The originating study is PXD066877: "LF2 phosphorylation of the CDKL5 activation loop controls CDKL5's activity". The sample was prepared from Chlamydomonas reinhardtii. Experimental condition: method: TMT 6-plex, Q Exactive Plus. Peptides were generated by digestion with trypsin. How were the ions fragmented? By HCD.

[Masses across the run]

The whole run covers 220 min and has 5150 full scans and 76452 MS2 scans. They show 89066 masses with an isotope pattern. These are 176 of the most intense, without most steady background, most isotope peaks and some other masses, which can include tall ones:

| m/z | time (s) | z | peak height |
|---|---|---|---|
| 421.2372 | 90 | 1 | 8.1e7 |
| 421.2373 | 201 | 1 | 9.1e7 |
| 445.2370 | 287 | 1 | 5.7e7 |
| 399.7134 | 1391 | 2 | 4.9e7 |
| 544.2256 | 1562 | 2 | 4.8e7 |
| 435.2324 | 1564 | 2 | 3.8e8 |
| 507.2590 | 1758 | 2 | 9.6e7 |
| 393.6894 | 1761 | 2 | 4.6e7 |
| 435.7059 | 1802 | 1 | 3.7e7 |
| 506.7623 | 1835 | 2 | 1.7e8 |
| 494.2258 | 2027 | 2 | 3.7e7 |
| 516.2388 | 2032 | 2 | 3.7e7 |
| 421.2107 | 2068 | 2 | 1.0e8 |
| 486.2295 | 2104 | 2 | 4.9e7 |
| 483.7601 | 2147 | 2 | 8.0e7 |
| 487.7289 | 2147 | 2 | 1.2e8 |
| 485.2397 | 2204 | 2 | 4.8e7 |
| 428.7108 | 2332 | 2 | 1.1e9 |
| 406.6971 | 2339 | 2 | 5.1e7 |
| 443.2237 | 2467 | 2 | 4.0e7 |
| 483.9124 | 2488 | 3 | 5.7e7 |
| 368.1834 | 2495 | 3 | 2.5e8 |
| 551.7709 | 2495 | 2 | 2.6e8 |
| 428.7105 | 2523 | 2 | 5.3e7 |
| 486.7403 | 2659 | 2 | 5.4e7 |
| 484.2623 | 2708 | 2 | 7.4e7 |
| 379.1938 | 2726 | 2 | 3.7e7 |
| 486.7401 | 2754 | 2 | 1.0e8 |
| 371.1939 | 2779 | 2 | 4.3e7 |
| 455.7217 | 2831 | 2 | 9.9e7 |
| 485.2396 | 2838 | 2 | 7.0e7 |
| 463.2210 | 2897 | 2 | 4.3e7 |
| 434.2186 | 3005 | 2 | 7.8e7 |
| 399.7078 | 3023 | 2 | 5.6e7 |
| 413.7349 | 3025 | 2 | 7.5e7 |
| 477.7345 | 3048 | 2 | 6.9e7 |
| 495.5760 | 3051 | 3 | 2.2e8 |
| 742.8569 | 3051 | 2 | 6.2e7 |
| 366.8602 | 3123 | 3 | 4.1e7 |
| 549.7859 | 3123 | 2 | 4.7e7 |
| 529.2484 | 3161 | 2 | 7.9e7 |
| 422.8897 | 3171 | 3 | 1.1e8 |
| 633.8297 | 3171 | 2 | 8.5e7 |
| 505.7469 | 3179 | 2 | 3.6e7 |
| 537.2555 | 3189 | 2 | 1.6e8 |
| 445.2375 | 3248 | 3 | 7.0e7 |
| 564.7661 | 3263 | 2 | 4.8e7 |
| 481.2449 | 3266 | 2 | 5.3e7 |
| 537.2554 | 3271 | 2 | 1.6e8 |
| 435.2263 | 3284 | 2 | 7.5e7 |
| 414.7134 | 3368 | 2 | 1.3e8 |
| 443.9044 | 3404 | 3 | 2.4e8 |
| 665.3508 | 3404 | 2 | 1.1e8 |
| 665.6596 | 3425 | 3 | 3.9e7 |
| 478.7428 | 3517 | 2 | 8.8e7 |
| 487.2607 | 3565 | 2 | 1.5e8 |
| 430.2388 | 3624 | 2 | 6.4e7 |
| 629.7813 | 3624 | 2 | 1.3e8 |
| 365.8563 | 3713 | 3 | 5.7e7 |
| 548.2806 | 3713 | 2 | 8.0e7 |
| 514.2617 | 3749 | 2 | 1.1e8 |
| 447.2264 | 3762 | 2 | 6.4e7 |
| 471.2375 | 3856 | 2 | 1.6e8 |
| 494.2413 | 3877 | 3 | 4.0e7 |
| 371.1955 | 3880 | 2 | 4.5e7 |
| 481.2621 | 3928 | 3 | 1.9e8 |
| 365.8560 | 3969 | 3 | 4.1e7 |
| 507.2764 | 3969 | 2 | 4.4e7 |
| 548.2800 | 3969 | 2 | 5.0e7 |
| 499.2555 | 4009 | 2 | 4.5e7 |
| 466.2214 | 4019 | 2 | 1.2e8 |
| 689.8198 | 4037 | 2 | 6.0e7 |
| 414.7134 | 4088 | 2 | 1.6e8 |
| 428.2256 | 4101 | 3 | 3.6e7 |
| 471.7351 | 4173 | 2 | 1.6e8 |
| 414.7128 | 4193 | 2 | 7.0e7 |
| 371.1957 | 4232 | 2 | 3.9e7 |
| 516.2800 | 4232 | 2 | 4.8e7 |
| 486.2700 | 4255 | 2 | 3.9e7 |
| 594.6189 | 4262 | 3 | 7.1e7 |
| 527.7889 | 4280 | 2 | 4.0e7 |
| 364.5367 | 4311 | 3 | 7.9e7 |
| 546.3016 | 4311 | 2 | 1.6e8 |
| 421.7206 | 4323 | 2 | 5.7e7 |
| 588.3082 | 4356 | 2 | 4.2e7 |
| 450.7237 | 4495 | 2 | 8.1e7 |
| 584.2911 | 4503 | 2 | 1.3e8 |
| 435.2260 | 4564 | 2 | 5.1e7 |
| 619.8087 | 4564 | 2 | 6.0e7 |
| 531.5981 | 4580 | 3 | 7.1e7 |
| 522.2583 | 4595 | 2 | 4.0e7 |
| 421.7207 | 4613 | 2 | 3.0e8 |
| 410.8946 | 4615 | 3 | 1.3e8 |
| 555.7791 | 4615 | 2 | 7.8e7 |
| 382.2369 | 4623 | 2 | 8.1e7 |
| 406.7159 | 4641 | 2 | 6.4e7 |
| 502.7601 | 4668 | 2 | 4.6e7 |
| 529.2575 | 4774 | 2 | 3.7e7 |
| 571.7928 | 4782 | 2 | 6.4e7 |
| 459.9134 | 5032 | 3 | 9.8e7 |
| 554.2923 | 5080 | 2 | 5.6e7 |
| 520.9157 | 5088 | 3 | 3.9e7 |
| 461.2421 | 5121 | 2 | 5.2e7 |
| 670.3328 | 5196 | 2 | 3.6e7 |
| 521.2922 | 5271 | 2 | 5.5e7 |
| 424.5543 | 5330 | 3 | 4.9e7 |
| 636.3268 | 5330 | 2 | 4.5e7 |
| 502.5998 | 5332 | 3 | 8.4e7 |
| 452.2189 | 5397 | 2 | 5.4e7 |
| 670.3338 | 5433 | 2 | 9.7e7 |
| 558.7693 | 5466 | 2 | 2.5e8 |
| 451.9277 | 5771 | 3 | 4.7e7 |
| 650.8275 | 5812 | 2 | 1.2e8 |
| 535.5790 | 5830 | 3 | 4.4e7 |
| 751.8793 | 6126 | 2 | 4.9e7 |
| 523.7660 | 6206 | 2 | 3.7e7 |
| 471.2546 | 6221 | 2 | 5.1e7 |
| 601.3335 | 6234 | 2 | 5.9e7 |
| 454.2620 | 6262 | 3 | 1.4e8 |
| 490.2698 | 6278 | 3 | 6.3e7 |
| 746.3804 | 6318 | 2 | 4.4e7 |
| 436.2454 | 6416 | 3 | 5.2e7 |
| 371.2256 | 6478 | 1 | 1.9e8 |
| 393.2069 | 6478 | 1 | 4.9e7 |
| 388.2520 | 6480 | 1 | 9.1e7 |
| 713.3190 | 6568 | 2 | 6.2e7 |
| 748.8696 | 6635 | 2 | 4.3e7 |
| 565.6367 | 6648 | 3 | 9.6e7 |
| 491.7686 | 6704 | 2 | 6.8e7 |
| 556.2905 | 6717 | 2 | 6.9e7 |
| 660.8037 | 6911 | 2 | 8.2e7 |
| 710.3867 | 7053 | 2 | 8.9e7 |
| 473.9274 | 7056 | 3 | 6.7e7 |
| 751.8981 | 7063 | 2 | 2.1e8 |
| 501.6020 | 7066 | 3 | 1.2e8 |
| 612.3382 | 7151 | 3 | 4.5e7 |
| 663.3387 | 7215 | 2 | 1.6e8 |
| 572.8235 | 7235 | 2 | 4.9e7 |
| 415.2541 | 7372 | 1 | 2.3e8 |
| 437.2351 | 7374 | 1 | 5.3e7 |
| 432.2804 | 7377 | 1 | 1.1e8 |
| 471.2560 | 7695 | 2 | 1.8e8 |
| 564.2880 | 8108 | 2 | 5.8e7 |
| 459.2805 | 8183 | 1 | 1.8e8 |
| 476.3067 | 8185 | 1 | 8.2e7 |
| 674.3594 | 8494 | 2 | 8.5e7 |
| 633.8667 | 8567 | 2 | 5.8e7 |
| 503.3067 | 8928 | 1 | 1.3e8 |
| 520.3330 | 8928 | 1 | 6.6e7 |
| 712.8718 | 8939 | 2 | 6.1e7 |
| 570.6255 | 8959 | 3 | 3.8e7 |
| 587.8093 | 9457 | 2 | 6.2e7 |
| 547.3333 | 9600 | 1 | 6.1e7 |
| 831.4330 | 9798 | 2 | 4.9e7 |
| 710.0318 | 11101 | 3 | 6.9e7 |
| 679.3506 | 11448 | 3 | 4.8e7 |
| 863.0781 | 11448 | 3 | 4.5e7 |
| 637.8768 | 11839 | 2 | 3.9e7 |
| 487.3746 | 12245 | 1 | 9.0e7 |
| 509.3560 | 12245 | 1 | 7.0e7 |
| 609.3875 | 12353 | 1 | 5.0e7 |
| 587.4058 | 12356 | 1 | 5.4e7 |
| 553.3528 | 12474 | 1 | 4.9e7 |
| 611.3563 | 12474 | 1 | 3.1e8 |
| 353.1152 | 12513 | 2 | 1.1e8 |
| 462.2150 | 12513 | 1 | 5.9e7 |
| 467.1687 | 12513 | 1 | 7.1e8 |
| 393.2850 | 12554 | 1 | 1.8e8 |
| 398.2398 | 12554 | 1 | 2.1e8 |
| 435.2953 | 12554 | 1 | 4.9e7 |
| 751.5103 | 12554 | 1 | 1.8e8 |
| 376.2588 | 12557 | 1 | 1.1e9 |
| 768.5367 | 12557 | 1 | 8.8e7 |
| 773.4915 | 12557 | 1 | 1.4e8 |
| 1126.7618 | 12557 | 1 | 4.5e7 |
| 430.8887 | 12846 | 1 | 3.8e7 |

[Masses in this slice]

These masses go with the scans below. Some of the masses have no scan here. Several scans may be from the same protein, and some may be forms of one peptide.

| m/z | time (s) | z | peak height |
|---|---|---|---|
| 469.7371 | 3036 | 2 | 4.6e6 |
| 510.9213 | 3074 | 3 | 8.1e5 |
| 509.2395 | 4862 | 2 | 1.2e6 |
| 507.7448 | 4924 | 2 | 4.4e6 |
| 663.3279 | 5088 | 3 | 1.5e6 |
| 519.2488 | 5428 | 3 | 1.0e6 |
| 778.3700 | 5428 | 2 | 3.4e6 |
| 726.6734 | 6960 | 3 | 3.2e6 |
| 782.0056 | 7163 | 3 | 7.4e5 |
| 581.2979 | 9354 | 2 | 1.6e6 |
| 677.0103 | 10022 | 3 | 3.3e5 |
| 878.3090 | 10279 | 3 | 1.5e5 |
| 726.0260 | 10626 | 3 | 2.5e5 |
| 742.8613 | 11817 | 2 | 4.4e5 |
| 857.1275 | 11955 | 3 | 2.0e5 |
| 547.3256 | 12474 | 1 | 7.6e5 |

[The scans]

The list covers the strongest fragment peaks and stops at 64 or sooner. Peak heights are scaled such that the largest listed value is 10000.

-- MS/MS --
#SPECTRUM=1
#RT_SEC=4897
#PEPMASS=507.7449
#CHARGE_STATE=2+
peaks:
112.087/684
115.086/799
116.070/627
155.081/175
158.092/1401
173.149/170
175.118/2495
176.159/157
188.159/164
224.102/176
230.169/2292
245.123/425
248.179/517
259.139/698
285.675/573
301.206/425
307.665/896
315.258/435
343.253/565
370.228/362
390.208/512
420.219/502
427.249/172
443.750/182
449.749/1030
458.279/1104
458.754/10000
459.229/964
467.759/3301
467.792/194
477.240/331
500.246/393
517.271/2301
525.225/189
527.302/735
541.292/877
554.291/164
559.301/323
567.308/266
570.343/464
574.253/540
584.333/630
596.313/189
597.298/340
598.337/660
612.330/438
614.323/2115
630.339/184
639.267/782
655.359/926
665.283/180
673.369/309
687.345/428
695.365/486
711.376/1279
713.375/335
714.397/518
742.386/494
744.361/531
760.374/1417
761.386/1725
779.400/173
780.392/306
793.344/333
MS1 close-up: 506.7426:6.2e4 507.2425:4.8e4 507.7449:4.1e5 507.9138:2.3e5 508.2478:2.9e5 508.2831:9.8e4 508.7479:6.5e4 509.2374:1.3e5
Sequences that fit:
  [TMT6plex]-LDS[Phospho]AGSR (confidence 95%)
Protein: Protein kinase domain-containing protein (CHLRE_12g538300v5, A0A2K3D5B0)
Interpreted peaks: {"175.12": "y1", "390.21": "y4", "343.25": "b1", "458.28": "b2", "158.09": "y1-NH3", "245.12": "y2-NH3", "459.23": "y5-H3PO4", "574.25": "y6-H3PO4", "527.30": "b3-H3PO4", "598.34": "b4-H3PO4", "655.36": "b5-H3PO4", "742.39": "b6-H3PO4", "315.26": "a1", "458.75": "parent-H3PO4(2+)", "112.09": "imm(R-NH3)", "230.17": "whole tag"}

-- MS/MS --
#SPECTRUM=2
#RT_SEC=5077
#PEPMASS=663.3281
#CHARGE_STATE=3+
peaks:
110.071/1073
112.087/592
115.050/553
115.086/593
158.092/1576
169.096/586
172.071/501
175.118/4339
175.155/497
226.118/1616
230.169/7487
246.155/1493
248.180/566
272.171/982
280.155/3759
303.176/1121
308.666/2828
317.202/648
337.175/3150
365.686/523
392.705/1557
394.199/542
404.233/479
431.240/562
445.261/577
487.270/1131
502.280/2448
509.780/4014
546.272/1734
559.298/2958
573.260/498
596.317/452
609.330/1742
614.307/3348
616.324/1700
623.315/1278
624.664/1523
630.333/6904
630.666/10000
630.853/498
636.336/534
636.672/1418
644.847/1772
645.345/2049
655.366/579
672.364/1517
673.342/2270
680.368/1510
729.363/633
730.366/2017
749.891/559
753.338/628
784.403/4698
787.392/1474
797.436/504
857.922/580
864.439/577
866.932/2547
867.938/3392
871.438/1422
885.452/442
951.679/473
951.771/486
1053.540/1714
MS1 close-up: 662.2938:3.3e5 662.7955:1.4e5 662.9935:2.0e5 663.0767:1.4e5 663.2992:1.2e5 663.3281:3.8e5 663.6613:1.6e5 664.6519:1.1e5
Sequences that fit:
  [TMT6plex]-SGGDK[TMT6plex]DAAGAAT[Phospho]GGSAR selected as M+1 (confidence 85%)
  [TMT6plex]-SGGDK[TMT6plex]DAAGAATGGS[Phospho]AR selected as M+1 (confidence 15%)
Too few site-determining ions to place the modification firmly.
Protein: Heterokaryon incompatibility domain-containing protein (CHLRE_05g245500v5, A0A2K3DS71)
Interpreted peaks for the leading candidate: {"175.12": "y1", "246.16": "y2", "317.20": "b1", "431.24": "b3", "546.27": "b4", "509.78": "b6(2+)", "609.33": "b9(2+)", "644.85": "b10(2+)", "680.37": "b11(2+)", "158.09": "y1-NH3", "729.36": "y9-H3PO4", "871.44": "y11-H3PO4", "672.36": "y13-H3PO4(2+)", "636.34": "b10-NH3(2+)", "630.33": "parent-H3PO4(3+)", "112.09": "imm(R-NH3)", "230.17": "whole tag", "630.67": "parent-H3PO4(3+) iso1", "645.35": "b10(2+) iso1", "730.37": "y9-H3PO4 iso1"}

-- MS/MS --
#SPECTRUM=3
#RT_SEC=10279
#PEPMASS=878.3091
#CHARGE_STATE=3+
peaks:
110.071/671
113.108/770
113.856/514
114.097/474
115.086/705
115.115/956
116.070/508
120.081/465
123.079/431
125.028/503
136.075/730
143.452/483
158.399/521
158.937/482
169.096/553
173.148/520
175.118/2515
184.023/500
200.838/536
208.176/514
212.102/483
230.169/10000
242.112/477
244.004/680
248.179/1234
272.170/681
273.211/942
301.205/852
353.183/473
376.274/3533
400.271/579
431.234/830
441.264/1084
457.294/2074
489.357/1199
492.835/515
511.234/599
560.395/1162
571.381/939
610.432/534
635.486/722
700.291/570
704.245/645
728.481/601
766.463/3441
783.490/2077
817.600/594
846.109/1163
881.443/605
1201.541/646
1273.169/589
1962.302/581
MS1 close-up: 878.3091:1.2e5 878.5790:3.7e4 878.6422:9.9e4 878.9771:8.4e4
Sequences that fit: unknown

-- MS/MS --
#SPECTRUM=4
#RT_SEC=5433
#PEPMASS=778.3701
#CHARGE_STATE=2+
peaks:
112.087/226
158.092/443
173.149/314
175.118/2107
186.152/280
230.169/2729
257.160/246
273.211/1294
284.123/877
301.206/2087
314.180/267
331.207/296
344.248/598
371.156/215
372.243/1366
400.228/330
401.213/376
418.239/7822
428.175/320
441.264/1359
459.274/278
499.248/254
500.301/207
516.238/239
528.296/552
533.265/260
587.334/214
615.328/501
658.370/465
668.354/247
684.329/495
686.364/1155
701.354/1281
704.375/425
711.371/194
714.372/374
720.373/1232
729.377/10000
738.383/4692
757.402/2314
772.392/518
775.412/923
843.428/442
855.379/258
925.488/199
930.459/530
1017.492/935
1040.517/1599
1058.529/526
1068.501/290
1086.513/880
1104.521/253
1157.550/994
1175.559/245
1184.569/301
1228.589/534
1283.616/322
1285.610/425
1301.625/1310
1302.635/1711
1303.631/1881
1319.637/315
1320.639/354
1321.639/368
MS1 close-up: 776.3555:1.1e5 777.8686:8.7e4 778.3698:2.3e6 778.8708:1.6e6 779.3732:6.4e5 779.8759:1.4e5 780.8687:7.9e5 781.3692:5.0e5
Sequences that fit:
  [TMT6plex]-AAS[Phospho]SSAAPADSGVR (confidence 85%)
  [TMT6plex]-AASS[Phospho]SAAPADSGVR (confidence 10%)
Too few site-determining ions to place the modification firmly.
Protein: Protein kinase domain-containing protein (CHLRE_12g538300v5, A0A2K3D5B0)
Interpreted peaks for the leading candidate: {"175.12": "y1", "331.21": "y3", "418.24": "y4", "533.27": "y5", "701.35": "y7", "772.39": "y8", "843.43": "y9", "930.46": "y10", "1017.49": "y11", "301.21": "b1", "372.24": "b2", "855.38": "b7", "158.09": "y1-NH3", "257.16": "y2-NH3", "314.18": "y3-NH3", "400.23": "y4-H2O", "401.21": "y4-NH3", "516.24": "y5-NH3", "684.33": "y7-NH3", "1086.51": "y12-H3PO4", "1157.55": "y13-H3PO4", "441.26": "b3-H3PO4", "528.30": "b4-H3PO4", "615.33": "b5-H3PO4", "686.36": "b6-H3PO4", "757.40": "b7-H3PO4", "925.49": "b9-H3PO4", "1040.52": "b10-H3PO4", "1184.57": "b12-H3PO4", "273.21": "a1", "344.25": "a2", "729.38": "parent-H3PO4(2+)", "284.12": "internal-PAD", "371.16": "internal-PADS", "428.18": "internal-PADSG", "112.09": "imm(R-NH3)", "230.17": "whole tag"}

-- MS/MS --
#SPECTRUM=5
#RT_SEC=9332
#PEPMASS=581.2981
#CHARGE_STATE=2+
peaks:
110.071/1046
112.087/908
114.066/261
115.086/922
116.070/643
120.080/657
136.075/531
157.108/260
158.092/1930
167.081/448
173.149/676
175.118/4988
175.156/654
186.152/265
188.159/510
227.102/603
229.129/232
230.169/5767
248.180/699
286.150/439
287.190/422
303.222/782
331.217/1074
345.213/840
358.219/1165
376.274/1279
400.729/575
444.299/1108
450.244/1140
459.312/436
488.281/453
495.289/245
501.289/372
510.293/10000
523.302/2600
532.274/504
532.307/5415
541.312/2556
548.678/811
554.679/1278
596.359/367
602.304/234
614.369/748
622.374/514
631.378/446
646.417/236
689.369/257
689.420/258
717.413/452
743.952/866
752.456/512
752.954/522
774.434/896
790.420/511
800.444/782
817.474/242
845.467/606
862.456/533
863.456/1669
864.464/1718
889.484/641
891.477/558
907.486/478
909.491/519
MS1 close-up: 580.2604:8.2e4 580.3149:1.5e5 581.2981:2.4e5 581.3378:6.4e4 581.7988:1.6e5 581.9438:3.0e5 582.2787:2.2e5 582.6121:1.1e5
Sequences that fit:
  [TMT6plex]-TLTS[Phospho]FGAR (confidence 65%)
  [TMT6plex]-TLT[Phospho]SFGAR (confidence 35%)
Too few site-determining ions to place the modification firmly.
Protein: Uncharacterized protein (CHLRE_16g656350v5, A0A2K3CT82)
Interpreted peaks for the leading candidate: {"175.12": "y1", "450.24": "y4", "331.22": "b1", "444.30": "b2", "157.11": "y1-H2O", "158.09": "y1-NH3", "229.13": "y2-NH3", "286.15": "y3-NH3", "614.37": "b4-H3PO4", "889.48": "b7-H3PO4", "303.22": "a1", "532.31": "parent-H3PO4(2+)", "112.09": "imm(R-NH3)", "120.08": "imm(F)", "230.17": "whole tag"}

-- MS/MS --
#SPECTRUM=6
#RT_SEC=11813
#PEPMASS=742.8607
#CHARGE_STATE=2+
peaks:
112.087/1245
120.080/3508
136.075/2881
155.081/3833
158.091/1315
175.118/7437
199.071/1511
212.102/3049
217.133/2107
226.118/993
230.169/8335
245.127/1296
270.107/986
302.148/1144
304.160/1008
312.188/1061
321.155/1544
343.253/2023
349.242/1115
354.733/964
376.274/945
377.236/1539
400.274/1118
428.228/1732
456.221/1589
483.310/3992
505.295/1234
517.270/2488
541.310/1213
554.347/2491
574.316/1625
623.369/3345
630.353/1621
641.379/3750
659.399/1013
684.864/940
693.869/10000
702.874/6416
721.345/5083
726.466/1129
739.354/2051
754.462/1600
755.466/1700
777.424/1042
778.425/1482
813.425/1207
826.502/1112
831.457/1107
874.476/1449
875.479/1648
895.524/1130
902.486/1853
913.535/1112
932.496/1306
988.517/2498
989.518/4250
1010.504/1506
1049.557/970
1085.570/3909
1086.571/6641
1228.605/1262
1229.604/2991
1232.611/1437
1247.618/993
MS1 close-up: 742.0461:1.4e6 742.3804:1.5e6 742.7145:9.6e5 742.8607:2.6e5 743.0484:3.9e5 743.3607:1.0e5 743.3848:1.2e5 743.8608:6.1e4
Sequences that fit:
  [TMT6plex]-FQS[Phospho]LGSAFYR (confidence 95%)
Protein: GTP-binding protein YPTC5 (YPTC5, Q39573)
Interpreted peaks: {"175.12": "y1", "813.43": "y7", "377.24": "b1", "505.30": "b2", "158.09": "y1-NH3", "321.16": "y2-NH3", "1010.50": "y9-H3PO4", "574.32": "b3-H3PO4", "831.46": "b6-H3PO4", "902.49": "b7-H3PO4", "1049.56": "b8-H3PO4", "349.24": "a1", "693.87": "parent-H3PO4(2+)", "112.09": "imm(R-NH3)", "120.08": "imm(F)", "136.08": "imm(Y)", "230.17": "whole tag"}

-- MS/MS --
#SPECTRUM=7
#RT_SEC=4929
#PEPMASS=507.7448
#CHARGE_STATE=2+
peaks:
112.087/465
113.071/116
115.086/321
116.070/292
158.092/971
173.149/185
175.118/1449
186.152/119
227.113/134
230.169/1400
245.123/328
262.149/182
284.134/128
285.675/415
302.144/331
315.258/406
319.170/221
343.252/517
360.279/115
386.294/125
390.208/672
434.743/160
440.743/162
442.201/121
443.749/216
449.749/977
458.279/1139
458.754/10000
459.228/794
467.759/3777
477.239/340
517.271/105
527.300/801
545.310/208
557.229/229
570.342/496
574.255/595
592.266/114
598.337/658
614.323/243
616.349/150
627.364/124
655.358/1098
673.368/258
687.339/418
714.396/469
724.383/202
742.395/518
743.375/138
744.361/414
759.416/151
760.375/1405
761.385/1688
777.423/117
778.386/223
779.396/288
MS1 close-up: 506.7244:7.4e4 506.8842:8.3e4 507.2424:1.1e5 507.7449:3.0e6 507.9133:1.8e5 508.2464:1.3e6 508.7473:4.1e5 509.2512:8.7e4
The same precursor as scan 1. The peaks in common include that scan's b1, b2, y1 and y4.
Sequences that fit:
  [TMT6plex]-LDS[Phospho]AGSR (confidence 99%)
Protein: Protein kinase domain-containing protein (CHLRE_12g538300v5, A0A2K3D5B0)
Interpreted peaks: {"175.12": "y1", "262.15": "y2", "319.17": "y3", "390.21": "y4", "343.25": "b1", "458.28": "b2", "158.09": "y1-NH3", "245.12": "y2-NH3", "302.14": "y3-NH3", "459.23": "y5-H3PO4", "574.26": "y6-H3PO4", "527.30": "b3-H3PO4", "598.34": "b4-H3PO4", "655.36": "b5-H3PO4", "742.40": "b6-H3PO4", "315.26": "a1", "458.75": "parent-H3PO4(2+)", "112.09": "imm(R-NH3)", "230.17": "whole tag"}

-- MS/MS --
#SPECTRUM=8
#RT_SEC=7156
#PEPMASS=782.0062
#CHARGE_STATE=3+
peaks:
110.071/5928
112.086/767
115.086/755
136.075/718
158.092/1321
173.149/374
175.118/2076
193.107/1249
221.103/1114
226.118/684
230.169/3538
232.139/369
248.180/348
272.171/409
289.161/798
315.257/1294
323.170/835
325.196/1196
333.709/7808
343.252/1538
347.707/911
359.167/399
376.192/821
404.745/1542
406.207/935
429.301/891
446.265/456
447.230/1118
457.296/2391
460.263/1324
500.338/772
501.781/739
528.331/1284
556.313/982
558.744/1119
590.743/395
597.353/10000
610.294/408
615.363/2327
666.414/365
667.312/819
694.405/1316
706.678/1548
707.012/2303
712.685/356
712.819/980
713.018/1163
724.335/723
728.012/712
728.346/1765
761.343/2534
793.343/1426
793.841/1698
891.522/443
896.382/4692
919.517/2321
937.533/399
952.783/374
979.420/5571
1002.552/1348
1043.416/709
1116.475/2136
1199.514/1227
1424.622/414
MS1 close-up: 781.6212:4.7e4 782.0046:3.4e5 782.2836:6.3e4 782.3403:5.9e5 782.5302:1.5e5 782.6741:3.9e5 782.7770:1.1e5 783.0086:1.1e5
Sequences that fit:
  [TMT6plex]-LNAS[Phospho]PPQM[Oxidation]HM[Oxidation]DGGGYASGGR (confidence 99%)
Protein: Protein kinase domain-containing protein (CHLRE_12g538300v5, A0A2K3D5B0)
Interpreted peaks: {"175.12": "y1", "232.14": "y2", "289.16": "y3", "376.19": "y4", "447.23": "y5", "610.29": "y6", "667.31": "y7", "724.34": "y8", "896.38": "y10", "1043.42": "y11", "590.74": "y12(2+)", "343.25": "b1", "457.30": "b2", "528.33": "b3", "158.09": "y1-NH3", "359.17": "y4-NH3", "979.42": "y11-CH4SO", "1116.48": "y12-CH4SO", "558.74": "y12-CH4SO(2+)", "597.35": "b4-H3PO4", "694.41": "b5-H3PO4", "919.52": "b7-H3PO4", "315.26": "a1", "429.30": "a2", "500.34": "a3", "226.12": "internal-PQ", "323.17": "internal-PPQ", "110.07": "imm(H)", "112.09": "imm(R-NH3)", "136.08": "imm(Y)", "230.17": "whole tag"}

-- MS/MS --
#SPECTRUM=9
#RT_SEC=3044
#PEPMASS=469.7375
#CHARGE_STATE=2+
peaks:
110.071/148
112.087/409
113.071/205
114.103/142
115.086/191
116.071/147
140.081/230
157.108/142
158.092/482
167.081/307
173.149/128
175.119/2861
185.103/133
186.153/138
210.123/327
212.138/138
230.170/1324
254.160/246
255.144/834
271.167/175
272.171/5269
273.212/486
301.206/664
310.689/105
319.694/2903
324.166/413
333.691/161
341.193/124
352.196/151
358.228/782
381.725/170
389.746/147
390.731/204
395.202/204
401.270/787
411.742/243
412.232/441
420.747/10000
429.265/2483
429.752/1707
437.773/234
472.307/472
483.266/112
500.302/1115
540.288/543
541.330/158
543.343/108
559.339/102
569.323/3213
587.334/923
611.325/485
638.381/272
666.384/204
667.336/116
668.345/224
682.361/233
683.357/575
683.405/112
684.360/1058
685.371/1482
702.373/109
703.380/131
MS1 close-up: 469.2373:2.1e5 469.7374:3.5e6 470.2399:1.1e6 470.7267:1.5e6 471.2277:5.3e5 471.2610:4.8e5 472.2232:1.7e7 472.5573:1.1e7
Sequences that fit:
  [TMT6plex]-AGAAS[Phospho]PR (confidence 90%)
Protein: Uncharacterized protein (CHLRE_16g656350v5, A0A2K3CT82)
Interpreted peaks: {"175.12": "y1", "272.17": "y2", "301.21": "b1", "358.23": "b2", "429.27": "b3", "500.30": "b4", "157.11": "y1-H2O", "158.09": "y1-NH3", "254.16": "y2-H2O", "255.14": "y2-NH3", "341.19": "y3-H3PO4", "412.23": "y4-H3PO4", "483.27": "y5-H3PO4", "540.29": "y6-H3PO4", "569.32": "b5-H3PO4", "273.21": "a1", "401.27": "a3", "472.31": "a4", "420.75": "parent-H3PO4(2+)", "112.09": "imm(R-NH3)", "230.17": "whole tag"}

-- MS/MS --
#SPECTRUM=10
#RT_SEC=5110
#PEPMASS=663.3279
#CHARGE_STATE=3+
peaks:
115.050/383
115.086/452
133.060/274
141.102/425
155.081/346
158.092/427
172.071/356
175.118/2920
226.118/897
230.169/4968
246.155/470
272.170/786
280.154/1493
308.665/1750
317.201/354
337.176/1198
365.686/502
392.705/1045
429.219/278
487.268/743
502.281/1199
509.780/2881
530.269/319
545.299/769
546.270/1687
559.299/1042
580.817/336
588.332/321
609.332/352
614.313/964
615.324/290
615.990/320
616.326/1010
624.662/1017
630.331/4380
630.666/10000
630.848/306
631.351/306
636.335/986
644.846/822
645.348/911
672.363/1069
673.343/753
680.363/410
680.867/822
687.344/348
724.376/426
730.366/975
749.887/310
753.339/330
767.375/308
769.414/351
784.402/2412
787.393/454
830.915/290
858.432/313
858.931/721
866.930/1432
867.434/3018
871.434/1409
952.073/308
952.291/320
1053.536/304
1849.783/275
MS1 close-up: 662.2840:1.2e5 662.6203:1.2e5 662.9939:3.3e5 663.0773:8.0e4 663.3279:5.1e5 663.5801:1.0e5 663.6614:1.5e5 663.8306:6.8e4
Sequences that fit:
  [TMT6plex]-SGGDK[TMT6plex]DAAGAAT[Phospho]GGSAR selected as M+1 (confidence 55%)
  [TMT6plex]-SGGDK[TMT6plex]DAAGAATGGS[Phospho]AR selected as M+1 (confidence 40%)
Too few site-determining ions to place the modification firmly.
Protein: Heterokaryon incompatibility domain-containing protein (CHLRE_05g245500v5, A0A2K3DS71)
Interpreted peaks for the leading candidate: {"175.12": "y1", "246.16": "y2", "317.20": "b1", "546.27": "b4", "509.78": "b6(2+)", "545.30": "b7(2+)", "580.82": "b8(2+)", "609.33": "b9(2+)", "644.85": "b10(2+)", "680.36": "b11(2+)", "158.09": "y1-NH3", "429.22": "y5-H2O", "530.27": "y6-H3PO4", "871.43": "y11-H3PO4", "672.36": "y13-H3PO4(2+)", "636.34": "b10-NH3(2+)", "630.33": "parent-H3PO4(3+)", "230.17": "whole tag", "630.67": "parent-H3PO4(3+) iso1", "645.35": "b10(2+) iso1", "680.87": "b11(2+) iso1"}

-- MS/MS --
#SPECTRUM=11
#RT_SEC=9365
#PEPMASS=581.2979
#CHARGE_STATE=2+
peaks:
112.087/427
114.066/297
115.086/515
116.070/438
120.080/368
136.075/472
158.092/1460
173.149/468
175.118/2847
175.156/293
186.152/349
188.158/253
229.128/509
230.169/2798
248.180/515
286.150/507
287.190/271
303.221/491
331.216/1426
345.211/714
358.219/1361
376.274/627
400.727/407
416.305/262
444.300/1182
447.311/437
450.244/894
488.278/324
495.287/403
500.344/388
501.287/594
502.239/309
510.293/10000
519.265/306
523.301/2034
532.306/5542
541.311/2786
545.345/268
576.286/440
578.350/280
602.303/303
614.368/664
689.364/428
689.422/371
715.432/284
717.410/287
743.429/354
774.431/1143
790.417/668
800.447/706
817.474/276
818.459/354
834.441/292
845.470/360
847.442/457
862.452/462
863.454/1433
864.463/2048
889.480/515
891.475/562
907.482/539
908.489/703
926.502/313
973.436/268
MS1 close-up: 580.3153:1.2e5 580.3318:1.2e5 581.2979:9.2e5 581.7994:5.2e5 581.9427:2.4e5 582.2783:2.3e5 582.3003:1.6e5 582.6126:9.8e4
Sequences that fit:
  [TMT6plex]-TLTS[Phospho]FGAR (confidence 98%)
Protein: Uncharacterized protein (CHLRE_16g656350v5, A0A2K3CT82)
Interpreted peaks: {"175.12": "y1", "450.24": "y4", "331.22": "b1", "444.30": "b2", "545.35": "b3", "158.09": "y1-NH3", "229.13": "y2-NH3", "286.15": "y3-NH3", "519.27": "y5-H3PO4", "614.37": "b4-H3PO4", "818.46": "b6-H3PO4", "303.22": "a1", "416.31": "a2", "532.31": "parent-H3PO4(2+)", "112.09": "imm(R-NH3)", "120.08": "imm(F)", "230.17": "whole tag"}

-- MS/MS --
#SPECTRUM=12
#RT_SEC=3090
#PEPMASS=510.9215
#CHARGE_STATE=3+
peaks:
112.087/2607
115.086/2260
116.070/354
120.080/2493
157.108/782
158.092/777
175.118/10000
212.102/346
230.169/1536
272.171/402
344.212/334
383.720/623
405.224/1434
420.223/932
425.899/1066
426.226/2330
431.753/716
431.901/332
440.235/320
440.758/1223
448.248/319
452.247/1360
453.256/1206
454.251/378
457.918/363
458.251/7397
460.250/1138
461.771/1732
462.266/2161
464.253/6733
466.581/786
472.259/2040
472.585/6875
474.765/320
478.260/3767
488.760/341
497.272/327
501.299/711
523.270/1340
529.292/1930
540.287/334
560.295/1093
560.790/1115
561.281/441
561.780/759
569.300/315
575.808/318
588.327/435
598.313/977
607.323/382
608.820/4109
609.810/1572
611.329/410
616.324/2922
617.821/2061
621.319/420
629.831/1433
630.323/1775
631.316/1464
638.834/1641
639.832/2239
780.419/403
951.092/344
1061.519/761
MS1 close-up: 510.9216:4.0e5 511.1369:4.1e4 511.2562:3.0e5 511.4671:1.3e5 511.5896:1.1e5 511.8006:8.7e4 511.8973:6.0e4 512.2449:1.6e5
Sequences that fit:
  [TMT6plex]-GGNASFRGS[Phospho]GRR (confidence 99%)
Protein: Protein kinase domain-containing protein (CHLRE_12g538300v5, A0A2K3D5B0)
Interpreted peaks: {"175.12": "y1", "344.21": "b2", "458.25": "b3", "529.29": "b4", "616.32": "b5", "460.25": "b7(2+)", "488.76": "b8(2+)", "157.11": "y1-H2O", "158.09": "y1-NH3", "598.31": "b5-H2O", "523.27": "b9-H3PO4(2+)", "629.83": "b11-H3PO4(2+)", "501.30": "a4", "588.33": "a5", "478.26": "parent-H3PO4(3+)", "112.09": "imm(R-NH3)", "120.08": "imm(F)", "230.17": "whole tag"}

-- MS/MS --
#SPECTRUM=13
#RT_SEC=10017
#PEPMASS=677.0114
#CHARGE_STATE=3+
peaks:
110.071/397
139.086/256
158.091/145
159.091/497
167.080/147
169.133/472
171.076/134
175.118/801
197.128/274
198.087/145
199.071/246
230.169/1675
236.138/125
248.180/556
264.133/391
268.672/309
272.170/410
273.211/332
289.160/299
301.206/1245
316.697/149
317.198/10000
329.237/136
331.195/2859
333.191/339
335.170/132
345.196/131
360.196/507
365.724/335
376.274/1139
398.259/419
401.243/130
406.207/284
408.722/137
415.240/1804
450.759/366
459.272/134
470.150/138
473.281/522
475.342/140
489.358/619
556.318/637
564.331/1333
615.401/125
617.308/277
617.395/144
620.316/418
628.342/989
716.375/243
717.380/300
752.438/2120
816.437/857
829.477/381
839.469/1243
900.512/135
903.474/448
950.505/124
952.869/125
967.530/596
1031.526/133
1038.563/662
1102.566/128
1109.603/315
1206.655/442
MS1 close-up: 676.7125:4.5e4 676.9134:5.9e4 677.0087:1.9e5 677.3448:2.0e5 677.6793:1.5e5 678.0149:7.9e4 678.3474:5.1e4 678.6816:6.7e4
Sequences that fit:
  [TMT6plex]-APPS[Phospho]PPAAQSPVM[Oxidation]LAGGR (confidence 99%)
Protein: Uncharacterized protein (CHLRE_16g656350v5, A0A2K3CT82)
Interpreted peaks: {"175.12": "y1", "289.16": "y3", "360.20": "y4", "473.28": "y5", "620.32": "y6", "816.44": "y8", "408.72": "y8(2+)", "903.47": "y9", "1031.53": "y10", "1102.57": "y11", "301.21": "b1", "398.26": "b2", "158.09": "y1-NH3", "556.32": "y6-CH4SO", "752.44": "y8-CH4SO", "839.47": "y9-CH4SO", "967.53": "y10-CH4SO", "1038.56": "y11-CH4SO", "1109.60": "y12-CH4SO", "1206.66": "y13-CH4SO", "564.33": "b4-H3PO4", "829.48": "b7-H3PO4", "900.51": "b8-H3PO4", "273.21": "a1", "230.17": "whole tag"}

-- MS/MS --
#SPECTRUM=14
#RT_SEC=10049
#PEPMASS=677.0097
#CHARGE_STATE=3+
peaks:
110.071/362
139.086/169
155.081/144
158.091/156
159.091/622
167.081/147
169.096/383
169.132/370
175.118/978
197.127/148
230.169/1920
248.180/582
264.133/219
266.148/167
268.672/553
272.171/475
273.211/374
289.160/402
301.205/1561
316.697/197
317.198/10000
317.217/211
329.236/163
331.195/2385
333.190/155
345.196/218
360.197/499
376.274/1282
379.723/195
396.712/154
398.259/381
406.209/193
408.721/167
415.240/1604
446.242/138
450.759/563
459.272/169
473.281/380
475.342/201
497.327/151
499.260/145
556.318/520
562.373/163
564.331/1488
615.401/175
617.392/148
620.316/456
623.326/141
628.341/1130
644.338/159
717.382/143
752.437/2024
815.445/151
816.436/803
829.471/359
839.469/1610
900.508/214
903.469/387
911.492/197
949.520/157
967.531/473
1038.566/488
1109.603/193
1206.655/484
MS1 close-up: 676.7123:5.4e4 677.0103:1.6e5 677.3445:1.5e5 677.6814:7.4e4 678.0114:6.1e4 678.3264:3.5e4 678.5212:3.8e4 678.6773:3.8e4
Same precursor as scan 13. The peaks in common include that scan's y1, y3, y4, y5, y6, y8, y8(2+) and y9.
Sequences that fit:
  [TMT6plex]-APPS[Phospho]PPAAQSPVM[Oxidation]LAGGR (confidence 99%)
Protein: Uncharacterized protein (CHLRE_16g656350v5, A0A2K3CT82)
Interpreted peaks: {"175.12": "y1", "289.16": "y3", "360.20": "y4", "473.28": "y5", "620.32": "y6", "816.44": "y8", "408.72": "y8(2+)", "903.47": "y9", "301.21": "b1", "398.26": "b2", "158.09": "y1-NH3", "556.32": "y6-CH4SO", "752.44": "y8-CH4SO", "839.47": "y9-CH4SO", "967.53": "y10-CH4SO", "1038.57": "y11-CH4SO", "1109.60": "y12-CH4SO", "1206.66": "y13-CH4SO", "564.33": "b4-H3PO4", "829.47": "b7-H3PO4", "900.51": "b8-H3PO4", "273.21": "a1", "266.15": "internal-PPA", "230.17": "whole tag"}

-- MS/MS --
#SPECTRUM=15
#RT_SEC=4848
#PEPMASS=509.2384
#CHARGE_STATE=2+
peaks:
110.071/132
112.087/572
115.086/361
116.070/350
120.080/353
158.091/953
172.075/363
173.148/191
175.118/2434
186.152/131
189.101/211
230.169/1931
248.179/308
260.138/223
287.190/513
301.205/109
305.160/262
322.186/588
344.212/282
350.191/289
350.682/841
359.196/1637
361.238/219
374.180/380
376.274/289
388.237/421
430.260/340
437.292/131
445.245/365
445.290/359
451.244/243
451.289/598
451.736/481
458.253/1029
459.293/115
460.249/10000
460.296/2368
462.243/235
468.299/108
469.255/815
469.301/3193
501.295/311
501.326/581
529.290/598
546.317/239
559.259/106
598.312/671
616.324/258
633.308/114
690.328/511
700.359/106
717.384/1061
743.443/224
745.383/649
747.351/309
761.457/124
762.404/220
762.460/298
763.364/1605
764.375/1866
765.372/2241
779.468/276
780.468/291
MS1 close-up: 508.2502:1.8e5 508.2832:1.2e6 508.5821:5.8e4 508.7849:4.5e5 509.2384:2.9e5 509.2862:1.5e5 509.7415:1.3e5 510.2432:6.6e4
Compared with scan 12, the neutral mass is about 513.28 Da lighter. Shared peaks include that scan's b2, b3, b4 and y1.
Sequences that fit:
  [TMT6plex]-GGNAS[Phospho]FR (confidence 90%)
Protein: Protein kinase domain-containing protein (CHLRE_12g538300v5, A0A2K3D5B0)
Interpreted peaks: {"175.12": "y1", "322.19": "y2", "287.19": "b1", "344.21": "b2", "458.25": "b3", "529.29": "b4", "158.09": "y1-NH3", "305.16": "y2-NH3", "462.24": "y4-H3PO4", "633.31": "y6-H3PO4", "598.31": "b5-H3PO4", "745.38": "b6-H3PO4", "430.26": "a3", "501.30": "a4", "460.25": "parent-H3PO4(2+)", "112.09": "imm(R-NH3)", "120.08": "imm(F)", "230.17": "whole tag"}

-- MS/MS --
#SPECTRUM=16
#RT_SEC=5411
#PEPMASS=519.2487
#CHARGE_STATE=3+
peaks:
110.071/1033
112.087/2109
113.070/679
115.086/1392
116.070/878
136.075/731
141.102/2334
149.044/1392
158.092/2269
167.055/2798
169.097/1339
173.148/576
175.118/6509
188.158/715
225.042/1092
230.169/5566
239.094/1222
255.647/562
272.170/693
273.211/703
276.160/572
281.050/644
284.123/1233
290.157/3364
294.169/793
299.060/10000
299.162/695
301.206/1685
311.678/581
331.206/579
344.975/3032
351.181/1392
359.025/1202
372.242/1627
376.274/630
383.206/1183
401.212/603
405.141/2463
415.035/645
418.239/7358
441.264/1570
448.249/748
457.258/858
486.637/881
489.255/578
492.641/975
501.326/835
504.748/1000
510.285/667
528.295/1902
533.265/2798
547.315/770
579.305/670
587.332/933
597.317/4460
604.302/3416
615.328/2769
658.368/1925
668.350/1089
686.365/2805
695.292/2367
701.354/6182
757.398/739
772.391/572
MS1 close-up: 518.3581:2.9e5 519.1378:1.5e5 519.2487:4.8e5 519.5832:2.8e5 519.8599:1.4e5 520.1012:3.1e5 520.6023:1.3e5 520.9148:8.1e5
The same neutral mass as scan 4, in a different charge state and at about the same time. The peaks in common include scan 4's b1, b2, y1, y3, y4, y5, y7 and y8.
Sequences that fit:
  [TMT6plex]-AAS[Phospho]SSAAPADSGVR (confidence 85%)
  [TMT6plex]-AASS[Phospho]SAAPADSGVR (confidence 10%)
  [TMT6plex]-AASSS[Phospho]AAPADSGVR (confidence 5%)
Too few site-determining ions to place the modification firmly.
Protein: Protein kinase domain-containing protein (CHLRE_12g538300v5, A0A2K3D5B0)
Interpreted peaks for the leading candidate: {"175.12": "y1", "331.21": "y3", "418.24": "y4", "533.27": "y5", "604.30": "y6", "701.35": "y7", "351.18": "y7(2+)", "772.39": "y8", "301.21": "b1", "372.24": "b2", "158.09": "y1-NH3", "401.21": "y4-NH3", "441.26": "b3-H3PO4", "528.30": "b4-H3PO4", "615.33": "b5-H3PO4", "695.29": "b5-H2O", "686.37": "b6-H3PO4", "757.40": "b7-H3PO4", "273.21": "a1", "141.10": "internal-AP-CO", "169.10": "internal-AP", "284.12": "internal-PAD", "112.09": "imm(R-NH3)", "230.17": "whole tag"}

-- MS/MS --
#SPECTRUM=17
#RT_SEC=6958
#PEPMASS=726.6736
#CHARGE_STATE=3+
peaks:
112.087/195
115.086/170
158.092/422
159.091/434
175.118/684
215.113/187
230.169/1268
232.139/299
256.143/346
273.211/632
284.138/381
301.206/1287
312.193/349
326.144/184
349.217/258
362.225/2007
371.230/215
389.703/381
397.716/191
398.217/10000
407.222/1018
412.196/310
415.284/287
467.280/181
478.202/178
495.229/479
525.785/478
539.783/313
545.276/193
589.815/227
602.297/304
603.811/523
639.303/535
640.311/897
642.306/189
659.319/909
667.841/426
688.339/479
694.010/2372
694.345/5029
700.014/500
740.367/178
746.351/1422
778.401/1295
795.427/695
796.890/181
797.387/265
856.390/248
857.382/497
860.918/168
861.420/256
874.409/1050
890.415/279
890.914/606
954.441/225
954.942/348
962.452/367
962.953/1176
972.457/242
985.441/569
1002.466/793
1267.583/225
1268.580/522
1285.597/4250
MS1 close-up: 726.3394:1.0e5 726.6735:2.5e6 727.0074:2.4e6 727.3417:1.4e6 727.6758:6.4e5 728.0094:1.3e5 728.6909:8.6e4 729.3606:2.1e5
Sequences that fit:
  [TMT6plex]-APS[Phospho]RGDPWQQSGGGQQGR (confidence 99%)
Protein: Protein kinase domain-containing protein (CHLRE_12g538300v5, A0A2K3D5B0)
Interpreted peaks: {"175.12": "y1", "232.14": "y2", "545.28": "y5", "602.30": "y6", "659.32": "y7", "746.35": "y8", "874.41": "y9", "1002.47": "y10", "1285.60": "y12", "301.21": "b1", "158.09": "y1-NH3", "215.11": "y2-NH3", "856.39": "y9-H2O", "857.38": "y9-NH3", "985.44": "y10-NH3", "1267.58": "y12-H2O", "1268.58": "y12-NH3", "890.42": "y17-H3PO4(2+)", "467.28": "b3-H3PO4", "312.19": "b4-H3PO4(2+)", "795.43": "b6-H3PO4", "398.22": "b6-H3PO4(2+)", "539.78": "b8-H3PO4(2+)", "603.81": "b9-H3PO4(2+)", "667.84": "b10-H3PO4(2+)", "796.89": "b14-H3PO4(2+)", "860.92": "b15-H3PO4(2+)", "273.21": "a1", "694.01": "parent-H3PO4(3+)", "256.14": "internal-PW-CO", "284.14": "internal-PW", "412.20": "internal-PWQ", "112.09": "imm(R-NH3)", "159.09": "imm(W)", "230.17": "whole tag", "694.35": "parent-H3PO4(3+) iso1", "797.39": "b14-H3PO4(2+) iso1", "861.42": "b15-H3PO4(2+) iso1"}

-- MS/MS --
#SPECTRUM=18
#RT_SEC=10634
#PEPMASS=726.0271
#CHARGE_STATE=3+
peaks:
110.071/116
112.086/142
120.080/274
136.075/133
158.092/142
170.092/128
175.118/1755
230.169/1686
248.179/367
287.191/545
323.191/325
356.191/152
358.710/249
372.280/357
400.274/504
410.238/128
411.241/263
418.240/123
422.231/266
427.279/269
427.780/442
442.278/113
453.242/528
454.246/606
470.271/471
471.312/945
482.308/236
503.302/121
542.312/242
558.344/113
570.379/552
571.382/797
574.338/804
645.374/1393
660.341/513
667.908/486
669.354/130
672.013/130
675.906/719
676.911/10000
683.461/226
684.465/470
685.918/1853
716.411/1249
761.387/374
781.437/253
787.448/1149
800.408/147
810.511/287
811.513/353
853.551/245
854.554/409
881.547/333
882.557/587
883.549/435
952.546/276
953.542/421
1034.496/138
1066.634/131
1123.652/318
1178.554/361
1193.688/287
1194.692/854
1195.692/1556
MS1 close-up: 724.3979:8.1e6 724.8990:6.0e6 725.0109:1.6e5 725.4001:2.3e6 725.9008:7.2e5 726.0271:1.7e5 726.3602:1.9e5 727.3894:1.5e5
Sequences that fit:
  [TMT6plex]-ATTAAAALGSGS[Phospho]FTGNASGVR (confidence 60%)
  [TMT6plex]-ATTAAAALGS[Phospho]GSFTGNASGVR (confidence 35%)
Too few site-determining ions to place the modification firmly.
Protein: Uncharacterized protein (CHLRE_16g656350v5, A0A2K3CT82)
Interpreted peaks for the leading candidate: {"175.12": "y1", "418.24": "y4", "660.34": "y7", "761.39": "y8", "503.30": "b3", "574.34": "b4", "645.37": "b5", "716.41": "b6", "787.45": "b7", "158.09": "y1-NH3", "1034.50": "y11-H3PO4", "1178.55": "y13-H3PO4", "112.09": "imm(R-NH3)", "120.08": "imm(F)", "230.17": "whole tag"}

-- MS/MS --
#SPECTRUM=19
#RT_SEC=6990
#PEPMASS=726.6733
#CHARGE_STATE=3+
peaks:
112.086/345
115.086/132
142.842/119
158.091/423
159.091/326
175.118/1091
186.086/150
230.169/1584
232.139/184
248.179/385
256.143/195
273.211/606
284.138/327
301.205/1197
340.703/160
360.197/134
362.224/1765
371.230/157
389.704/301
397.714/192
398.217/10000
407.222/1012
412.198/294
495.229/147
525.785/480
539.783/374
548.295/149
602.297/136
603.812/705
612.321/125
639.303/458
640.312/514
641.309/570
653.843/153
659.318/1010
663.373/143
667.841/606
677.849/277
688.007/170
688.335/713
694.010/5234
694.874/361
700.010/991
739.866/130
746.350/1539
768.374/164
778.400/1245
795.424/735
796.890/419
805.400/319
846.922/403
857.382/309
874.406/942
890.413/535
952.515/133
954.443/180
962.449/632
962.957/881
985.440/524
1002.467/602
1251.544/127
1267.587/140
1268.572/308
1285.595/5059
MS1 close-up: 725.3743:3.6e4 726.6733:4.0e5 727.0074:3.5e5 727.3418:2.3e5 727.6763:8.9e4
Same precursor as scan 17. The peaks in common include that scan's y1, y2, y6, y7, y8, y9, y10 and y12.
Sequences that fit:
  [TMT6plex]-APS[Phospho]RGDPWQQSGGGQQGR (confidence 99%)
Protein: Protein kinase domain-containing protein (CHLRE_12g538300v5, A0A2K3D5B0)
Interpreted peaks: {"175.12": "y1", "232.14": "y2", "360.20": "y3", "602.30": "y6", "659.32": "y7", "746.35": "y8", "874.41": "y9", "1002.47": "y10", "1285.60": "y12", "301.21": "b1", "158.09": "y1-NH3", "857.38": "y9-NH3", "985.44": "y10-NH3", "1267.59": "y12-H2O", "1268.57": "y12-NH3", "890.41": "y17-H3PO4(2+)", "340.70": "b5-H3PO4(2+)", "795.42": "b6-H3PO4", "398.22": "b6-H3PO4(2+)", "539.78": "b8-H3PO4(2+)", "603.81": "b9-H3PO4(2+)", "667.84": "b10-H3PO4(2+)", "739.87": "b12-H3PO4(2+)", "768.37": "b13-H3PO4(2+)", "796.89": "b14-H3PO4(2+)", "273.21": "a1", "694.01": "parent-H3PO4(3+)", "186.09": "internal-GQ", "256.14": "internal-PW-CO", "284.14": "internal-PW", "412.20": "internal-PWQ", "112.09": "imm(R-NH3)", "159.09": "imm(W)", "230.17": "whole tag"}

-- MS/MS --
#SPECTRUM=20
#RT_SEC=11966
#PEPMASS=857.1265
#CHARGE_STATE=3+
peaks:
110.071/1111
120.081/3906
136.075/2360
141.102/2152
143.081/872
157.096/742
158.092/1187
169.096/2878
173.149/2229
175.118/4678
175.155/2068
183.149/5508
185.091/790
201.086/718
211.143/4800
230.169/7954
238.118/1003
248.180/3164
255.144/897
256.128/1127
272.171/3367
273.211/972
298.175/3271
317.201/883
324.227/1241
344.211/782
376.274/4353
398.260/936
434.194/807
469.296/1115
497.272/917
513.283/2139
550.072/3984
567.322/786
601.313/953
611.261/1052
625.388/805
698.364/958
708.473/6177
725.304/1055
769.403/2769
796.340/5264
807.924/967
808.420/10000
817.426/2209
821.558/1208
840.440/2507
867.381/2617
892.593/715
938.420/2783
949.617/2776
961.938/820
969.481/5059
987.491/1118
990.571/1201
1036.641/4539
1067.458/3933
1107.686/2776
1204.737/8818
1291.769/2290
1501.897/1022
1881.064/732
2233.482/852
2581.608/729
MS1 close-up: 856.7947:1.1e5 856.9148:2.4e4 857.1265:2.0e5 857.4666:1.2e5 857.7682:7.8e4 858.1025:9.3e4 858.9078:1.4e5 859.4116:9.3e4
Sequences that fit:
  [TMT6plex]-S[Phospho]VDGGAAAEPISPASGALPLLLPR selected as M+1 (confidence 99%)
Protein: Uncharacterized protein (CHLRE_16g656350v5, A0A2K3CT82)
Interpreted peaks: {"175.12": "y1", "272.17": "y2", "708.47": "y6", "821.56": "y7", "892.59": "y8", "949.62": "y9", "1036.64": "y10", "1107.69": "y11", "1204.74": "y12", "1291.77": "y13", "1501.90": "y15", "611.26": "b3", "725.30": "b5", "796.34": "b6", "867.38": "b7", "938.42": "b8", "1067.46": "b9", "158.09": "y1-NH3", "255.14": "y2-NH3", "398.26": "b2-H3PO4", "513.28": "b3-H3PO4", "698.36": "b6-H3PO4", "769.40": "b7-H3PO4", "840.44": "b8-H3PO4", "969.48": "b9-H3PO4", "141.10": "internal-PA-CO", "143.08": "internal-AA", "157.10": "internal-SP-CO", "169.10": "internal-PA", "183.15": "internal-PI-CO", "185.09": "internal-SP", "201.09": "internal-AE", "211.14": "internal-PI", "238.12": "internal-SPA-H2O", "256.13": "internal-SPA", "298.18": "internal-PIS", "324.23": "internal-LPL", "497.27": "internal-PASGAL", "230.17": "whole tag"}

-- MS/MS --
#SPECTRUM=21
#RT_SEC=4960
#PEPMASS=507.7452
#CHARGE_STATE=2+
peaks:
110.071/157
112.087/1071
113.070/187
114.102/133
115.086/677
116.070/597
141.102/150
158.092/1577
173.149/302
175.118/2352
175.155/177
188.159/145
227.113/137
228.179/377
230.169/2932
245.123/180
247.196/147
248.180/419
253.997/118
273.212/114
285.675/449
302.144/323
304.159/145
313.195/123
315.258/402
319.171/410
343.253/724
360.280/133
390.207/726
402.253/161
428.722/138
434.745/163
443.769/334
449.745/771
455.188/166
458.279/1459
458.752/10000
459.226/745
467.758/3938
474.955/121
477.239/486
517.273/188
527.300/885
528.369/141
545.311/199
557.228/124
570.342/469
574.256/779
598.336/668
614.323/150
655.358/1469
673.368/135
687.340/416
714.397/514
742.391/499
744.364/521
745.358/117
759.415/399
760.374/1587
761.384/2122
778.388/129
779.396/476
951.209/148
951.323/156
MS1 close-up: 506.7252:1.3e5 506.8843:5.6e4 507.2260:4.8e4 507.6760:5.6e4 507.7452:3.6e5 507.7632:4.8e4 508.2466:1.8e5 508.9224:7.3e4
Same precursor as scan 1. Recurring here: that scan's b1, b2, y1 and y4.
Sequences that fit:
  [TMT6plex]-LDS[Phospho]AGSR (confidence 99%)
Protein: Protein kinase domain-containing protein (CHLRE_12g538300v5, A0A2K3D5B0)
Interpreted peaks: {"175.12": "y1", "319.17": "y3", "390.21": "y4", "343.25": "b1", "458.28": "b2", "158.09": "y1-NH3", "245.12": "y2-NH3", "302.14": "y3-NH3", "459.23": "y5-H3PO4", "574.26": "y6-H3PO4", "527.30": "b3-H3PO4", "598.34": "b4-H3PO4", "655.36": "b5-H3PO4", "742.39": "b6-H3PO4", "315.26": "a1", "458.75": "parent-H3PO4(2+)", "112.09": "imm(R-NH3)", "230.17": "whole tag"}

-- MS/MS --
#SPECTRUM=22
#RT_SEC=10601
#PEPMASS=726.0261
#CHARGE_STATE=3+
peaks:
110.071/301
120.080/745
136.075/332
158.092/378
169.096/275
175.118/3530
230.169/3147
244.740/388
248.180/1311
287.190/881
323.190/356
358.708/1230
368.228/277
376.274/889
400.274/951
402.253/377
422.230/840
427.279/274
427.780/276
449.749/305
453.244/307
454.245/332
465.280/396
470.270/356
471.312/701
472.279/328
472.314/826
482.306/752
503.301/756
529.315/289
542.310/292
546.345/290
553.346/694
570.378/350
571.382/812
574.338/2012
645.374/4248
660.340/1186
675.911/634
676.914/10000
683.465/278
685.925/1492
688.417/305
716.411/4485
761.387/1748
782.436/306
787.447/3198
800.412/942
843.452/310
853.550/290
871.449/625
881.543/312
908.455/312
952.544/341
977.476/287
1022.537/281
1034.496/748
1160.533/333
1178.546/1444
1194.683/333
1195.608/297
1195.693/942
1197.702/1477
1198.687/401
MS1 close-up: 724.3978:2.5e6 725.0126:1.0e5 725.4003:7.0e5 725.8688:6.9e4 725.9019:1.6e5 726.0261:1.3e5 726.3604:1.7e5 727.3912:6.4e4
Sequences that fit:
  [TMT6plex]-ATTAAAALGSGS[Phospho]FTGNASGVR (confidence 75%)
  [TMT6plex]-ATTAAAALGS[Phospho]GSFTGNASGVR (confidence 25%)
Too few site-determining ions to place the modification firmly.
Protein: Uncharacterized protein (CHLRE_16g656350v5, A0A2K3CT82)
Interpreted peaks for the leading candidate: {"175.12": "y1", "660.34": "y7", "761.39": "y8", "908.46": "y9", "402.25": "b2", "503.30": "b3", "574.34": "b4", "645.37": "b5", "716.41": "b6", "787.45": "b7", "158.09": "y1-NH3", "977.48": "y10-H3PO4", "1034.50": "y11-H3PO4", "1178.55": "y13-H3PO4", "546.35": "a4", "688.42": "a6", "120.08": "imm(F)", "230.17": "whole tag"}

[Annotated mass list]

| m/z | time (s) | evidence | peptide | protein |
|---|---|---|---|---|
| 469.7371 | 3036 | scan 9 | [TMT6plex]-AGAAS[Phospho]PR | Uncharacterized protein (A0A2K3CT82) |
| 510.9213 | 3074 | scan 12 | [TMT6plex]-GGNASFRGS[Phospho]GRR | Protein kinase domain-containing protein (A0A2K3D5B0) |
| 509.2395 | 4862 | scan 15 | [TMT6plex]-GGNAS[Phospho]FR | Protein kinase domain-containing protein (A0A2K3D5B0) |
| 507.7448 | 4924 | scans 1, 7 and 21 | [TMT6plex]-LDS[Phospho]AGSR | Protein kinase domain-containing protein (A0A2K3D5B0) |
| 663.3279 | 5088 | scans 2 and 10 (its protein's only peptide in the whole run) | [TMT6plex]-SGGDK[TMT6plex]DAAGAAT[Phospho]GGSAR selected as M+1 (site uncertain) | Heterokaryon incompatibility domain-containing protein (A0A2K3DS71) (rests on one peptide) |
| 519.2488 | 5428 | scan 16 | [TMT6plex]-AAS[Phospho]SSAAPADSGVR (site uncertain) | Protein kinase domain-containing protein (A0A2K3D5B0) |
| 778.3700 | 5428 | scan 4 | [TMT6plex]-AAS[Phospho]SSAAPADSGVR (site uncertain) | Protein kinase domain-containing protein (A0A2K3D5B0) |
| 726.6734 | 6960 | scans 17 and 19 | [TMT6plex]-APS[Phospho]RGDPWQQSGGGQQGR | Protein kinase domain-containing protein (A0A2K3D5B0) |
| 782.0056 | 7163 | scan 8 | [TMT6plex]-LNAS[Phospho]PPQM[Oxidation]HM[Oxidation]DGGGYASGGR | Protein kinase domain-containing protein (A0A2K3D5B0) |
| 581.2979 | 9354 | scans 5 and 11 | [TMT6plex]-TLTS[Phospho]FGAR | Uncharacterized protein (A0A2K3CT82) |
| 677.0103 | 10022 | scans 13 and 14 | [TMT6plex]-APPS[Phospho]PPAAQSPVM[Oxidation]LAGGR | Uncharacterized protein (A0A2K3CT82) |
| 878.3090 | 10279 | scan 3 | unknown | - |
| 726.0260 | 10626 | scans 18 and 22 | [TMT6plex]-ATTAAAALGSGS[Phospho]FTGNASGVR (site uncertain) | Uncharacterized protein (A0A2K3CT82) |
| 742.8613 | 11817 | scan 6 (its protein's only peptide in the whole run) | [TMT6plex]-FQS[Phospho]LGSAFYR | YPTC5 (rests on one peptide) |
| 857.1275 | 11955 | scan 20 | [TMT6plex]-S[Phospho]VDGGAAAEPISPASGALPLLLPR selected as M+1 | Uncharacterized protein (A0A2K3CT82) |
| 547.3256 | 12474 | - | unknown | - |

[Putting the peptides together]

- Scans 1, 4, 7, 8, 12, 15, 16, 17, 19 and 21: 6 peptides of Protein kinase domain-containing protein (CHLRE_12g538300v5, A0A2K3D5B0). These scans cover residues 325-338, 395-406, 434-440, 510-529 and 555-572 of its 640 residues.
- Scans 5, 9, 11, 13, 14, 18, 20 and 22: 5 peptides of Uncharacterized protein (CHLRE_16g656350v5, A0A2K3CT82). These scans cover residues 1844-1864, 2500-2523, 2545-2552, 2639-2656 and 2741-2747 of its 3105 residues.